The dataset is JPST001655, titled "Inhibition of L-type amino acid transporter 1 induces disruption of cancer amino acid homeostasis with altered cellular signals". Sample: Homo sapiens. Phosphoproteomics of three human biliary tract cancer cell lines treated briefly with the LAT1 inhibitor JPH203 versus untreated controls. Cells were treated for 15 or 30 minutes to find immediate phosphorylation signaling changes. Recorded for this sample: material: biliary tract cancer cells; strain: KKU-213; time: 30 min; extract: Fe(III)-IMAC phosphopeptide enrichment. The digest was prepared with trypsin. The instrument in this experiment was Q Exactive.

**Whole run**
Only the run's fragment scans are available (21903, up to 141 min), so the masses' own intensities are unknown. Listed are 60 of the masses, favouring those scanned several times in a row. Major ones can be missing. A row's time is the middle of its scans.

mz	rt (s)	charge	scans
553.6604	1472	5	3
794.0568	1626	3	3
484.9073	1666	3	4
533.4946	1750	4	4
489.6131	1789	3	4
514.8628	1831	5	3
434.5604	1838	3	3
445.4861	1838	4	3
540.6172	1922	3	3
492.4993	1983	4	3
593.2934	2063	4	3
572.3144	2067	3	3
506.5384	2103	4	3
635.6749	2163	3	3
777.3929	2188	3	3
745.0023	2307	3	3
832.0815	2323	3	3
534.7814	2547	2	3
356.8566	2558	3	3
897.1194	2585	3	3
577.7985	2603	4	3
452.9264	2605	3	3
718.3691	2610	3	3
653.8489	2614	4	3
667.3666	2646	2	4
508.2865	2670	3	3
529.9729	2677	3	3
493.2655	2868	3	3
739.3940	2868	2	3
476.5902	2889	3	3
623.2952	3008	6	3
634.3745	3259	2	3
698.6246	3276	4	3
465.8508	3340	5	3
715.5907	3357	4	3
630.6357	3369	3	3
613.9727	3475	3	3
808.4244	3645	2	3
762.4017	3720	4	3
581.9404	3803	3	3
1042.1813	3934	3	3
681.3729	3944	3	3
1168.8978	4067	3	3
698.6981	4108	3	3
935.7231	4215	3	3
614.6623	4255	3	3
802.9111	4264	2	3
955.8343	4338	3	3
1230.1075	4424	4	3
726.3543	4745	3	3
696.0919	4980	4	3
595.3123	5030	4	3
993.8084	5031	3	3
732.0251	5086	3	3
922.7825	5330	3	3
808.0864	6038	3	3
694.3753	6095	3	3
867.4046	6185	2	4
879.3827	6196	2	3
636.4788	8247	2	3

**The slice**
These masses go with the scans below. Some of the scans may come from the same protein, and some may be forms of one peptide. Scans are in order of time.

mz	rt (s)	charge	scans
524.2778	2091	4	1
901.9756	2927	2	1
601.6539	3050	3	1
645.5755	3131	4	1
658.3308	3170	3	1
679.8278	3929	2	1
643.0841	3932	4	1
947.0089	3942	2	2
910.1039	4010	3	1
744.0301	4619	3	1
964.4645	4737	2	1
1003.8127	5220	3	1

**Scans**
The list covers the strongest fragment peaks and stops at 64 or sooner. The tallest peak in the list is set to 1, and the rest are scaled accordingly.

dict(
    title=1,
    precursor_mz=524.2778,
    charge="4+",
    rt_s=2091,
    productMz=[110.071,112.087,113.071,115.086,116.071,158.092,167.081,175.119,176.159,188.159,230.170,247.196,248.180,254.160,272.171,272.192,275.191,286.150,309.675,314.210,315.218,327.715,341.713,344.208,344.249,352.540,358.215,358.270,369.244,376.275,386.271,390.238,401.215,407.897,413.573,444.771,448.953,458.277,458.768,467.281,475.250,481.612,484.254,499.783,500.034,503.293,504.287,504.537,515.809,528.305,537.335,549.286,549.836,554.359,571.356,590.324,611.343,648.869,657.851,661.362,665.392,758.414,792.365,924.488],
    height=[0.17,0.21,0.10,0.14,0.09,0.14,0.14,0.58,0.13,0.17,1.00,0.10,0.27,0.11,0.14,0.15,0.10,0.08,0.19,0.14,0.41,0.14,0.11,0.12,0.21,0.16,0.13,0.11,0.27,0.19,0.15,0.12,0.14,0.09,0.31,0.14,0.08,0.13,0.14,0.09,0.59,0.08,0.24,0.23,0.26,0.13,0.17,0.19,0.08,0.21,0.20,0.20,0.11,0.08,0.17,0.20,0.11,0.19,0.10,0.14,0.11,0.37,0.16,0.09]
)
Fragment matches: 110.07 -> immonium H; 112.09 -> immonium R-NH3; 158.09 -> y1-NH3; 175.12 -> y1; 230.17 -> intact tag; 286.15 -> y2-NH3; 341.71 -> b4++; 358.22 -> b7+++; 386.27 -> b1; 390.24 -> b5++; 458.77 -> b6++; 499.78 -> precursor-H3PO4++++; 500.03 -> precursor-H3PO4++++ iso1; 503.29 -> y4; 528.31 -> b7-NH3++; 537.34 -> b3-NH3; 554.36 -> b3; 590.32 -> y5; 657.85 -> y12-H3PO4++; 661.36 -> y6; 665.39 -> b4-NH3; 758.41 -> y7; 924.49 -> y9-H3PO4
Rank 1: [+229.1629]-RPAQPHRPS[+79.9663]PASSLQR
Probability: 99%

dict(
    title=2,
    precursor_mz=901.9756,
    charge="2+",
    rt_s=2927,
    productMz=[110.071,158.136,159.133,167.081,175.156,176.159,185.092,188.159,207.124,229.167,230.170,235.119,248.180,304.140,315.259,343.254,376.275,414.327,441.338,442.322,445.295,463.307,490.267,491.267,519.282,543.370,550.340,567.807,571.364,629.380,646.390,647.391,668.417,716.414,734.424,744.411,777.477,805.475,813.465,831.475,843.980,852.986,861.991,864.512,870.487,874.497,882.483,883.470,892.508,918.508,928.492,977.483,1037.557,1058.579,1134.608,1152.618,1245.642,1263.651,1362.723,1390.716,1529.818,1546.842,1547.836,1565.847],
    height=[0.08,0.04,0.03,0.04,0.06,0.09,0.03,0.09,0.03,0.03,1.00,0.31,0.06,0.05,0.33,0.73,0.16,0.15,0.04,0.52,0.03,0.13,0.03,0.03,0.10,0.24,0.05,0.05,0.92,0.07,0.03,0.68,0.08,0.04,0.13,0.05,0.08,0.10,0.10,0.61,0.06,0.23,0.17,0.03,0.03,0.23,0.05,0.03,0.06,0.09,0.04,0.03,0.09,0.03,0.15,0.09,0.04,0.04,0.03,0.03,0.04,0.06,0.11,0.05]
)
Fragment matches: 110.07 -> immonium H; 167.08 -> internal PS-H2O; 185.09 -> internal PS; 207.12 -> internal PH-CO; 230.17 -> intact tag; 235.12 -> internal PH; 315.26 -> a1; 343.25 -> b1; 376.28 -> y1; 414.33 -> a2; 442.32 -> b2; 445.30 -> y2-H2O; 463.31 -> y2; 519.28 -> y8-H3PO4++; 543.37 -> a3; 550.34 -> y3; 567.81 -> y9-H3PO4++; 571.36 -> b3; 629.38 -> y4-H2O; 647.39 -> y4; 668.42 -> b4; 716.41 -> y5-H2O; 734.42 -> y5; 777.48 -> a5; 805.48 -> b5; 813.47 -> y6-H2O; 831.48 -> y6; 852.99 -> precursor-H3PO4++; 874.50 -> b6-H3PO4; 1037.56 -> y8-H3PO4; 1058.58 -> b8-H3PO4; 1134.61 -> y9-H3PO4; 1263.65 -> y10-H3PO4; 1362.72 -> y11-H3PO4
Rank 1: [+229.1629]-LVEPHS[+79.9663]PSPSSK[+229.1629]
Probability: 98%

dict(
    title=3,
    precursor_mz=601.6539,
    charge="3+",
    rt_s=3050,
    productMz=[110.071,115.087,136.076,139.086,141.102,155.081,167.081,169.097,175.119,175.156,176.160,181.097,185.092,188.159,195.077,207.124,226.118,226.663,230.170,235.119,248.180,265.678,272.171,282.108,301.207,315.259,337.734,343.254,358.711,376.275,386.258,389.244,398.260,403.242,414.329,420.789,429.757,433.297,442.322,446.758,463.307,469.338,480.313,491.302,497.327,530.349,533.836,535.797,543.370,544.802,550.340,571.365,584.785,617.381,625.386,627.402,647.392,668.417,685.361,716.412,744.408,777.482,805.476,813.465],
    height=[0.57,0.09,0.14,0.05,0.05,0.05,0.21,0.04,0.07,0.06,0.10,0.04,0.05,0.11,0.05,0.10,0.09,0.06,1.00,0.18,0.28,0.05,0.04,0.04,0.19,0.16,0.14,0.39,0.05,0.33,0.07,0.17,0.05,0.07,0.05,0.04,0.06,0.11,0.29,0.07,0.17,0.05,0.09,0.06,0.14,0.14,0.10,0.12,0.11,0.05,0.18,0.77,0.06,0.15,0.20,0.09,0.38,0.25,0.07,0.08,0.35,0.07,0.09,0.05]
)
Same neutral mass as scan 2, in a different charge state, but 2 min later. A modification may sit on another residue here, which would move the fragments between the two sites. Recurring here: scan 2's b2, b3, b4, b5, y1, y2, y3 and y4.
Fragment matches: 110.07 -> immonium H; 167.08 -> internal SP-H2O; 185.09 -> internal SP; 207.12 -> internal PH-CO; 230.17 -> intact tag; 235.12 -> internal PH; 315.26 -> a1; 343.25 -> b1; 358.71 -> y5-H3PO4++; 376.28 -> y1; 403.24 -> b5++; 414.33 -> a2; 442.32 -> b2; 446.76 -> b6++; 463.31 -> y2; 543.37 -> a3; 550.34 -> y3; 571.37 -> b3; 647.39 -> y4; 668.42 -> b4; 716.41 -> y5-H3PO4; 777.48 -> a5; 805.48 -> b5; 813.47 -> y6-H3PO4
Rank 1: [+229.1629]-LVEPHSPS[+79.9663]PSSK[+229.1629]
Probability: 95%
Alternatives: [+229.1629]-LVEPHS[+79.9663]PSPSSK[+229.1629], probability 5%

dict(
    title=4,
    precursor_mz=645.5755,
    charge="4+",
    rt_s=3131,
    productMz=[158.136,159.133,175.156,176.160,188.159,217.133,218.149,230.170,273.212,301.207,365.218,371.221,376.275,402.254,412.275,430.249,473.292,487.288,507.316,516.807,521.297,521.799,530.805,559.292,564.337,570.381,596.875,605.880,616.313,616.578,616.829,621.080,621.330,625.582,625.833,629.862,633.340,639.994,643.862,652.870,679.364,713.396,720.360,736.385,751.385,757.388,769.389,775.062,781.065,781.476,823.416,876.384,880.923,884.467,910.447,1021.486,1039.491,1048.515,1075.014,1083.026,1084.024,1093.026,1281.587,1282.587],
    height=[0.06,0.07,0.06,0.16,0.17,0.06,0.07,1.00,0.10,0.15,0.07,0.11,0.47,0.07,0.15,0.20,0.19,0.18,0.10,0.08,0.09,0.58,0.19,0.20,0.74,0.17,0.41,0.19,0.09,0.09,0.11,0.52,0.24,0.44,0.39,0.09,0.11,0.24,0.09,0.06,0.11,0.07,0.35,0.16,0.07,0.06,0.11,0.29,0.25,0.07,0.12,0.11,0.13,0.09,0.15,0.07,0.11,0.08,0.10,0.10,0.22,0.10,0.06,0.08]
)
Fragment matches: 230.17 -> intact tag; 273.21 -> a1; 301.21 -> b1; 376.28 -> y1; 402.25 -> a2; 430.25 -> b2; 487.29 -> b5++; 507.32 -> y2; 521.80 -> b6-H3PO4++; 559.29 -> b3; 564.34 -> y3; 616.31 -> b4; 621.08 -> precursor-H3PO4++++; 621.33 -> precursor-H3PO4++++ iso1; 643.86 -> b8-H3PO4++; 679.36 -> y4; 720.36 -> y11++; 736.39 -> y5; 769.39 -> internal K[+229.1629]S[+79.9663]PF; 823.42 -> y6; 910.45 -> y7; 1021.49 -> y8-H2O; 1039.49 -> y8
Rank 1: [+229.1629]-AEEGK[+229.1629]S[+79.9663]PFRESSGDGMK[+229.1629]
Probability: 99%

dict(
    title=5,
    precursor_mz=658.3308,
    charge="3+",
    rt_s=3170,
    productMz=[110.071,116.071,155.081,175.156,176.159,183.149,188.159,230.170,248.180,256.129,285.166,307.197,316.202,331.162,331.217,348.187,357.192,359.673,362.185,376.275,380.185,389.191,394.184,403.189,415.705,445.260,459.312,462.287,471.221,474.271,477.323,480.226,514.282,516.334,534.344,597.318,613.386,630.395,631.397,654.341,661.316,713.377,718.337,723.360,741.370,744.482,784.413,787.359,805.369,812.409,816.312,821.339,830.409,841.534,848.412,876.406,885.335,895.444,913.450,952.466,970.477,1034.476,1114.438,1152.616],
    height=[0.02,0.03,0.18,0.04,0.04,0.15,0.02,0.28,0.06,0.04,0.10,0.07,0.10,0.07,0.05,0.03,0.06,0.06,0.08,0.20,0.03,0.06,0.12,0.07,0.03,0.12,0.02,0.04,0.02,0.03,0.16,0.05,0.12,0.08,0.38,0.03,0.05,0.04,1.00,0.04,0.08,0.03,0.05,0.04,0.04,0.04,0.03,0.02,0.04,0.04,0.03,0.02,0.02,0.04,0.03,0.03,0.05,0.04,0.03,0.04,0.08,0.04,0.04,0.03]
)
Fragment matches: 155.08 -> internal GP; 230.17 -> intact tag; 256.13 -> internal TGP; 307.20 -> y4-H2O++; 316.20 -> y4++; 331.22 -> b1; 376.28 -> y1; 445.26 -> b2; 459.31 -> y2-H2O; 477.32 -> y2; 514.28 -> b3-H3PO4; 516.33 -> y3-H2O; 534.34 -> y3; 613.39 -> y4-H2O; 631.40 -> y4; 661.32 -> b4-H3PO4; 718.34 -> b5-H3PO4; 744.48 -> y5; 805.37 -> b6-H3PO4; 816.31 -> b5; 841.53 -> y6; 876.41 -> b7-H3PO4; 885.34 -> b6-H2O; 1034.48 -> b9-H3PO4; 1114.44 -> b9-H2O
Rank 1: [+229.1629]-TNS[+79.9663]M[+15.9949]GSATGPLPGTK[+229.1629]
Probability: 99%

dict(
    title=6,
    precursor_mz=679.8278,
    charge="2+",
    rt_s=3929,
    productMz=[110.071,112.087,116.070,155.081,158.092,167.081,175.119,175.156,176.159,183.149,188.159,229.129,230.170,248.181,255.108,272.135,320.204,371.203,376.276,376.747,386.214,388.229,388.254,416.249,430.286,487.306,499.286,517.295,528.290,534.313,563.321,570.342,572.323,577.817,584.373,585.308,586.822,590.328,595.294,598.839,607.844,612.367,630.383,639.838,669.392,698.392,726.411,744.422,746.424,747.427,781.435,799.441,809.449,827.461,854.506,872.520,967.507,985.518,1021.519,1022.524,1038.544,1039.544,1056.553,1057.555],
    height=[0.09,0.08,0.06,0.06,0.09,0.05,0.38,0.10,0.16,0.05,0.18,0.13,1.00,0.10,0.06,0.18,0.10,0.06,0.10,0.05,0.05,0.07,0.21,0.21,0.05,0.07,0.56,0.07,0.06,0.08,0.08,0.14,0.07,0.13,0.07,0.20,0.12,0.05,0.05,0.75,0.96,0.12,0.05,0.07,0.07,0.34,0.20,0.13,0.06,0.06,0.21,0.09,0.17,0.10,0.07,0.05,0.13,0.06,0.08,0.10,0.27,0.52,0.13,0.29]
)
Fragment matches: 112.09 -> immonium R-NH3; 158.09 -> y1-NH3; 175.12 -> y1; 230.17 -> intact tag; 272.14 -> y2-NH3; 371.20 -> y3-NH3; 388.23 -> y3; 388.25 -> a1; 416.25 -> b1; 499.29 -> b2-H3PO4; 528.29 -> y5-CH4SO; 585.31 -> y6-CH4SO; 612.37 -> b3-H3PO4; 669.39 -> b4-H3PO4; 698.39 -> y7-CH4SO; 726.41 -> b5-H3PO4
Rank 1: [+229.1629]-WT[+79.9663]LGGM[+15.9949]VNR
Probability: 99%

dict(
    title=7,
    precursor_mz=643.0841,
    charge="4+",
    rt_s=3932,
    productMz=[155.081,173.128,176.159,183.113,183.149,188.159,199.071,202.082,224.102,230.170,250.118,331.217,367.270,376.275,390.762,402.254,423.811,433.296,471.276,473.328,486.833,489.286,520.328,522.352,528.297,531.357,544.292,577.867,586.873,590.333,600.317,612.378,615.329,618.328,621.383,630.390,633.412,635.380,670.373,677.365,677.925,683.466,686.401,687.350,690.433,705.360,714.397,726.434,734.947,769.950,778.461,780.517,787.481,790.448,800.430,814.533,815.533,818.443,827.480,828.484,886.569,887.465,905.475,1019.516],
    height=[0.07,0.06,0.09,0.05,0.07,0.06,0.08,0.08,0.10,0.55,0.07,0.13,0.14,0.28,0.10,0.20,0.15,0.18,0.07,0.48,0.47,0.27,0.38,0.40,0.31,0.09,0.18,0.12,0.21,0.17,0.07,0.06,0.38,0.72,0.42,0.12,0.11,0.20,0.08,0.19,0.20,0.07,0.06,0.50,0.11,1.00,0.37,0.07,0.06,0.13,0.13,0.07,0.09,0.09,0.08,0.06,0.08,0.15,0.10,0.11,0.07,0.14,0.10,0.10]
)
Fragment matches: 202.08 -> internal SN; 230.17 -> intact tag; 331.22 -> b1; 367.27 -> y2++; 376.28 -> y1; 402.25 -> b2; 423.81 -> y3++; 471.28 -> b3-H2O; 486.83 -> y5-H3PO4++; 489.29 -> b3; 522.35 -> y6-H3PO4++; 586.87 -> y7-H3PO4++; 590.33 -> a4; 600.32 -> b4-H2O; 618.33 -> b4; 670.37 -> y8-H3PO4++; 677.37 -> a5; 687.35 -> b5-H2O; 705.36 -> b5; 790.45 -> a6; 800.43 -> b6-H2O; 818.44 -> b6; 887.47 -> b7-H2O; 905.48 -> b7; 1019.52 -> b8
Rank 1: [+229.1629]-TASESISNLS[+79.9663]EAGS[+79.9663]IK[+229.1629]K[+229.1629]
Probability: 95%

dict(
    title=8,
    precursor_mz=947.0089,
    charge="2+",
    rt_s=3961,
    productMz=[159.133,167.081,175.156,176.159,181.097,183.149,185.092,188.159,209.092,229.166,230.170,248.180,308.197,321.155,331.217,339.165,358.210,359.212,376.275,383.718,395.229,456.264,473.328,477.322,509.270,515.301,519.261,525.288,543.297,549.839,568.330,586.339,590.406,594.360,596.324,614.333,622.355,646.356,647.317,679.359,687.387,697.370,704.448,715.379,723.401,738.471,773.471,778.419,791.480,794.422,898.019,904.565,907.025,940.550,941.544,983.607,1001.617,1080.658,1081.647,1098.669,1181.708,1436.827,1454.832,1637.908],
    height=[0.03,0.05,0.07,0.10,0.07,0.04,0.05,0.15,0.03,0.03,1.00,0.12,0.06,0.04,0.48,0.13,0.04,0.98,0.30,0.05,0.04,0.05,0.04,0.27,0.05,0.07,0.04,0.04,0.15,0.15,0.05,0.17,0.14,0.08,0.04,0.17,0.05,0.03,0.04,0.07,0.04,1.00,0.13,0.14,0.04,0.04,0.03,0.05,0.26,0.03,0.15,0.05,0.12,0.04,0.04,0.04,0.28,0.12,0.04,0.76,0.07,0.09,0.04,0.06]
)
Fragment matches: 167.08 -> internal PS-H2O; 185.09 -> internal PS; 230.17 -> intact tag; 308.20 -> internal PPI; 331.22 -> a1; 359.21 -> b1; 376.28 -> y1; 395.23 -> internal PPIS; 456.26 -> b2; 477.32 -> y2; 509.27 -> internal PPISN; 515.30 -> a3; 525.29 -> b3-H2O; 543.30 -> b3; 549.84 -> y8++; 586.34 -> a4; 590.41 -> y3; 596.32 -> b4-H2O; 614.33 -> b4; 622.36 -> internal PPISNL; 697.37 -> b5-H3PO4; 704.45 -> y4; 773.47 -> y5-H2O; 791.48 -> y5; 794.42 -> b6-H3PO4; 898.02 -> precursor-H3PO4++; 904.57 -> y6; 983.61 -> y7-H2O; 1001.62 -> y7; 1080.66 -> y8-H2O; 1081.65 -> y8-NH3; 1098.67 -> y8; 1181.71 -> y9-H3PO4; 1436.83 -> y12-H3PO4
Rank 1: [+229.1629]-EPSAT[+79.9663]PPISNLTK[+229.1629]
Probability: 99%

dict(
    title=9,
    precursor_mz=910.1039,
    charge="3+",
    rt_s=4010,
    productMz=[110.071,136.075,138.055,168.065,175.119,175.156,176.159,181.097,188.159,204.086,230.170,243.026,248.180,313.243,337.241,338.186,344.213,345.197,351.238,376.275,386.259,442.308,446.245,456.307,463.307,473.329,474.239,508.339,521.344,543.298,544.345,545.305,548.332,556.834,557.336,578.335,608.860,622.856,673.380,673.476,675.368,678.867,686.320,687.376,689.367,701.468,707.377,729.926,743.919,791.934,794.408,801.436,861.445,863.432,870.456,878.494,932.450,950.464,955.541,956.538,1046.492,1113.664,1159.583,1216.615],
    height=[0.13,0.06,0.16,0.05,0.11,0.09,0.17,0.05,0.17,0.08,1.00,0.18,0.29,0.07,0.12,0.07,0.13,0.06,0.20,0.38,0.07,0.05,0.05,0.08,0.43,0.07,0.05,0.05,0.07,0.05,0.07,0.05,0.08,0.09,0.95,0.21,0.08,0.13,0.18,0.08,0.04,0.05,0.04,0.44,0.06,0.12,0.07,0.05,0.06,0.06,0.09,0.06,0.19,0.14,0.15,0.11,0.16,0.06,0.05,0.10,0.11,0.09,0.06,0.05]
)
Fragment matches: 230.17 -> intact tag; 344.21 -> b1; 351.24 -> b2++; 376.28 -> y1; 456.31 -> b4++; 463.31 -> y2; 548.33 -> b6-H2O++; 557.34 -> b6++; 578.34 -> y3; 622.86 -> b7++; 673.48 -> a2; 678.87 -> b8-NH3++; 687.38 -> b8++; 689.37 -> y4-H2O; 701.47 -> b2; 707.38 -> y4; 743.92 -> b9++; 791.93 -> b10-H2O++; 794.41 -> y5; 863.43 -> y6-H3PO4; 1113.66 -> b6
Rank 1: [+229.1629]-NK[+229.1629]PLSDMELNS[+79.9663]S[+79.9663]SEDSK[+229.1629]
Probability: 80%
Alternatives: [+229.1629]-NK[+229.1629]PLSDMELNS[+79.9663]SS[+79.9663]EDSK[+229.1629], probability 10%

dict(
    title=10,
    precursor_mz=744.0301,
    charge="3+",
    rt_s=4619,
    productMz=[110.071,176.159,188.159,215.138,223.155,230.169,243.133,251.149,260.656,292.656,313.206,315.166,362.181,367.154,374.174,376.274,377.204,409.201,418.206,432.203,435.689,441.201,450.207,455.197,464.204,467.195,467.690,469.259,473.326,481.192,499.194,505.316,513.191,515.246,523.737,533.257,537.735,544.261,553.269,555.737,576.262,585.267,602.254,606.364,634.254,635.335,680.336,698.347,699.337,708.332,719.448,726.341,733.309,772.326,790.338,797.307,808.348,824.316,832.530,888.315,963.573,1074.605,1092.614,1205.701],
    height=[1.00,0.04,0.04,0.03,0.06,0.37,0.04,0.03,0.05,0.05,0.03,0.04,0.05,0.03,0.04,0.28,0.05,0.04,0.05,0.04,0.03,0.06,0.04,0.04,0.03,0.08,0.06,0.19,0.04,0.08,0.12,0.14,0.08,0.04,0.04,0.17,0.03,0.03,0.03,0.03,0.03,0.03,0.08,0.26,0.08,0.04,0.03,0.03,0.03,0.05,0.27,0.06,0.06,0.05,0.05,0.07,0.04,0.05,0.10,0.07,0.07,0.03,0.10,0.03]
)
Fragment matches: 110.07 -> immonium H; 215.14 -> internal LT; 223.16 -> internal HI-CO; 230.17 -> intact tag; 243.13 -> internal IE; 251.15 -> internal HI; 374.17 -> internal IEM; 376.27 -> y1; 377.20 -> b1; 464.20 -> b6-H3PO4++; 505.32 -> y2; 513.19 -> b6++; 533.26 -> b3-H3PO4; 585.27 -> b8-H3PO4++; 606.36 -> y3; 634.25 -> b8++; 719.45 -> y4; 790.34 -> b5-H3PO4; 824.32 -> b5-CH4SO; 832.53 -> y5; 888.32 -> b5; 963.57 -> y6; 1074.61 -> y7-H2O; 1092.61 -> y7; 1205.70 -> y8
Rank 1: [+229.1629]-M[+15.9949]SS[+79.9663]PC[+57.0215]HIEMILTEK[+229.1629]
Probability: 85%
Alternatives: [+229.1629]-M[+15.9949]S[+79.9663]SPC[+57.0215]HIEMILTEK[+229.1629], probability 15%

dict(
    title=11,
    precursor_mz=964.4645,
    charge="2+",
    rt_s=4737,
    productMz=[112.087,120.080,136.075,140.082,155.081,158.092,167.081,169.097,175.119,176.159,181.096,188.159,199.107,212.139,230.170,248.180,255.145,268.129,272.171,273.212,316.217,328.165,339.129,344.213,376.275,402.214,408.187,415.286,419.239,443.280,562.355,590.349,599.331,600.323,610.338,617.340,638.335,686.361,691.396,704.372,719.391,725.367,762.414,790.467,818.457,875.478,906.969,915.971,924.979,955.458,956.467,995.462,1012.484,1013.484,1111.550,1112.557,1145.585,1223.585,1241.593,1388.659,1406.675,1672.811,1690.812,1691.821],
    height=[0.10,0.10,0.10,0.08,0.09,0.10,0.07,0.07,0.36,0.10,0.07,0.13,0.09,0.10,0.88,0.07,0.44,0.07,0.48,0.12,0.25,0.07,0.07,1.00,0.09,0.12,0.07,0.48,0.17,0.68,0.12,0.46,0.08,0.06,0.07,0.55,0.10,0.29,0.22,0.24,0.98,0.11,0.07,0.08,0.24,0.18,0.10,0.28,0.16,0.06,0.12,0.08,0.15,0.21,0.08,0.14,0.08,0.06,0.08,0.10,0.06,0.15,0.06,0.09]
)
Fragment matches: 112.09 -> immonium R-NH3; 120.08 -> immonium F; 155.08 -> internal GP; 158.09 -> y1-NH3; 175.12 -> y1; 181.10 -> internal PT-H2O; 199.11 -> internal PT; 230.17 -> intact tag; 255.15 -> y2-NH3; 272.17 -> y2; 316.22 -> a1; 344.21 -> b1; 402.21 -> y3-NH3; 415.29 -> a2; 419.24 -> y3; 443.28 -> b2; 562.36 -> a3; 590.35 -> b3; 599.33 -> y5-H2O; 617.34 -> y5; 686.36 -> y6-H3PO4; 691.40 -> a4; 719.39 -> b4; 790.47 -> a5; 818.46 -> b5; 875.48 -> b6; 955.46 -> precursor-H2O++; 1012.48 -> y10-H3PO4; 1111.55 -> y11-H3PO4
Rank 1: [+229.1629]-NVFEVGPGDS[+79.9663]PTFPR
Probability: 99%

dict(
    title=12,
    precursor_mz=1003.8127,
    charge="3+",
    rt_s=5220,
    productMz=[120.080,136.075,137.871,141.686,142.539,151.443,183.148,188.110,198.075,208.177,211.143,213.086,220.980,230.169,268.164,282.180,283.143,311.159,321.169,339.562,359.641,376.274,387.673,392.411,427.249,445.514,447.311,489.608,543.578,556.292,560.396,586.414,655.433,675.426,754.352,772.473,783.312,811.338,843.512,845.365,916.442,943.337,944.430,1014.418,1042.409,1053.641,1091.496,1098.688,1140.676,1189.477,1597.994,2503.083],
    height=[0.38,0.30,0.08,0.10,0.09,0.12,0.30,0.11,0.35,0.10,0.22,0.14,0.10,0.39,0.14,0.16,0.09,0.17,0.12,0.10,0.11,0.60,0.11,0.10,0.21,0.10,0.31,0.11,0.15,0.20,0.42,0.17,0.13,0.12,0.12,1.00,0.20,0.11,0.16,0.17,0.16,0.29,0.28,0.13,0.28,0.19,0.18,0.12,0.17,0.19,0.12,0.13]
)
Fragment matches: 120.08 -> immonium F; 136.08 -> immonium Y; 183.15 -> internal PL-CO; 211.14 -> internal PL; 213.09 -> internal PD; 230.17 -> intact tag; 282.18 -> internal PLA; 376.27 -> y1; 427.25 -> b3-H3PO4; 447.31 -> y2; 556.29 -> b4-H3PO4; 560.40 -> y3; 675.43 -> y4; 772.47 -> y5; 783.31 -> b5; 843.51 -> y6; 845.37 -> b6-H3PO4; 943.34 -> b6; 944.43 -> b7-H3PO4; 1014.42 -> a7; 1042.41 -> b7; 1053.64 -> y8; 1091.50 -> b8-H3PO4; 1140.68 -> y9; 1189.48 -> b8
Rank 1: [+229.1629]-AGS[+79.9663]EEC[+57.0215]VFYTDETASPLAPDLAK[+229.1629]
Probability: 99%

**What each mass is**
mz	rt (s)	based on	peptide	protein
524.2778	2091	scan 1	[+229.1629]-RPAQPHRPS[+79.9663]PASSLQR	SH3PXD2A
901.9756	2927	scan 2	[+229.1629]-LVEPHS[+79.9663]PSPSSK[+229.1629]	ZNF609
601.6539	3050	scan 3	[+229.1629]-LVEPHSPS[+79.9663]PSSK[+229.1629] (site uncertain)	ZNF609
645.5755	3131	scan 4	[+229.1629]-AEEGK[+229.1629]S[+79.9663]PFRESSGDGMK[+229.1629]	ZNF609
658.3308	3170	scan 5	[+229.1629]-TNS[+79.9663]M[+15.9949]GSATGPLPGTK[+229.1629]	ZNF609
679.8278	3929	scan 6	[+229.1629]-WT[+79.9663]LGGM[+15.9949]VNR	SH3PXD2A
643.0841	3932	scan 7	[+229.1629]-TASESISNLS[+79.9663]EAGS[+79.9663]IK[+229.1629]K[+229.1629]	CLIP1
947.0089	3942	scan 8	[+229.1629]-EPSAT[+79.9663]PPISNLTK[+229.1629]	CLIP1
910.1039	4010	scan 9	[+229.1629]-NK[+229.1629]PLSDMELNS[+79.9663]S[+79.9663]SEDSK[+229.1629] (site uncertain)	ZNF609
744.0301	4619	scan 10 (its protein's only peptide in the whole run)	[+229.1629]-M[+15.9949]SS[+79.9663]PC[+57.0215]HIEMILTEK[+229.1629] (site uncertain)	RPL17 (rests on one peptide)
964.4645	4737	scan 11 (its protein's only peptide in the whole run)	[+229.1629]-NVFEVGPGDS[+79.9663]PTFPR	MAP3K11 (rests on one peptide)
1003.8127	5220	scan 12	[+229.1629]-AGS[+79.9663]EEC[+57.0215]VFYTDETASPLAPDLAK[+229.1629]	MTSS2

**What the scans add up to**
- Scans 1 and 6: 2 peptides of SH3 and PX domain-containing protein 2A (SH3PXD2A, Q5TCZ1). These scans cover residues 255-263 and 585-600 of its 1133 residues.
- Scans 2, 3, 4, 5 and 9: 4 peptides of Zinc finger protein 609 (ZNF609, O15014). These scans cover residues 442-458, 465-479, 571-582 and 753-769 of its 1411 residues.
- Scans 7 and 8: 2 peptides of CAP-Gly domain-containing linker protein 1 (CLIP1, P30622). These scans cover residues 178-207 of its 1438 residues.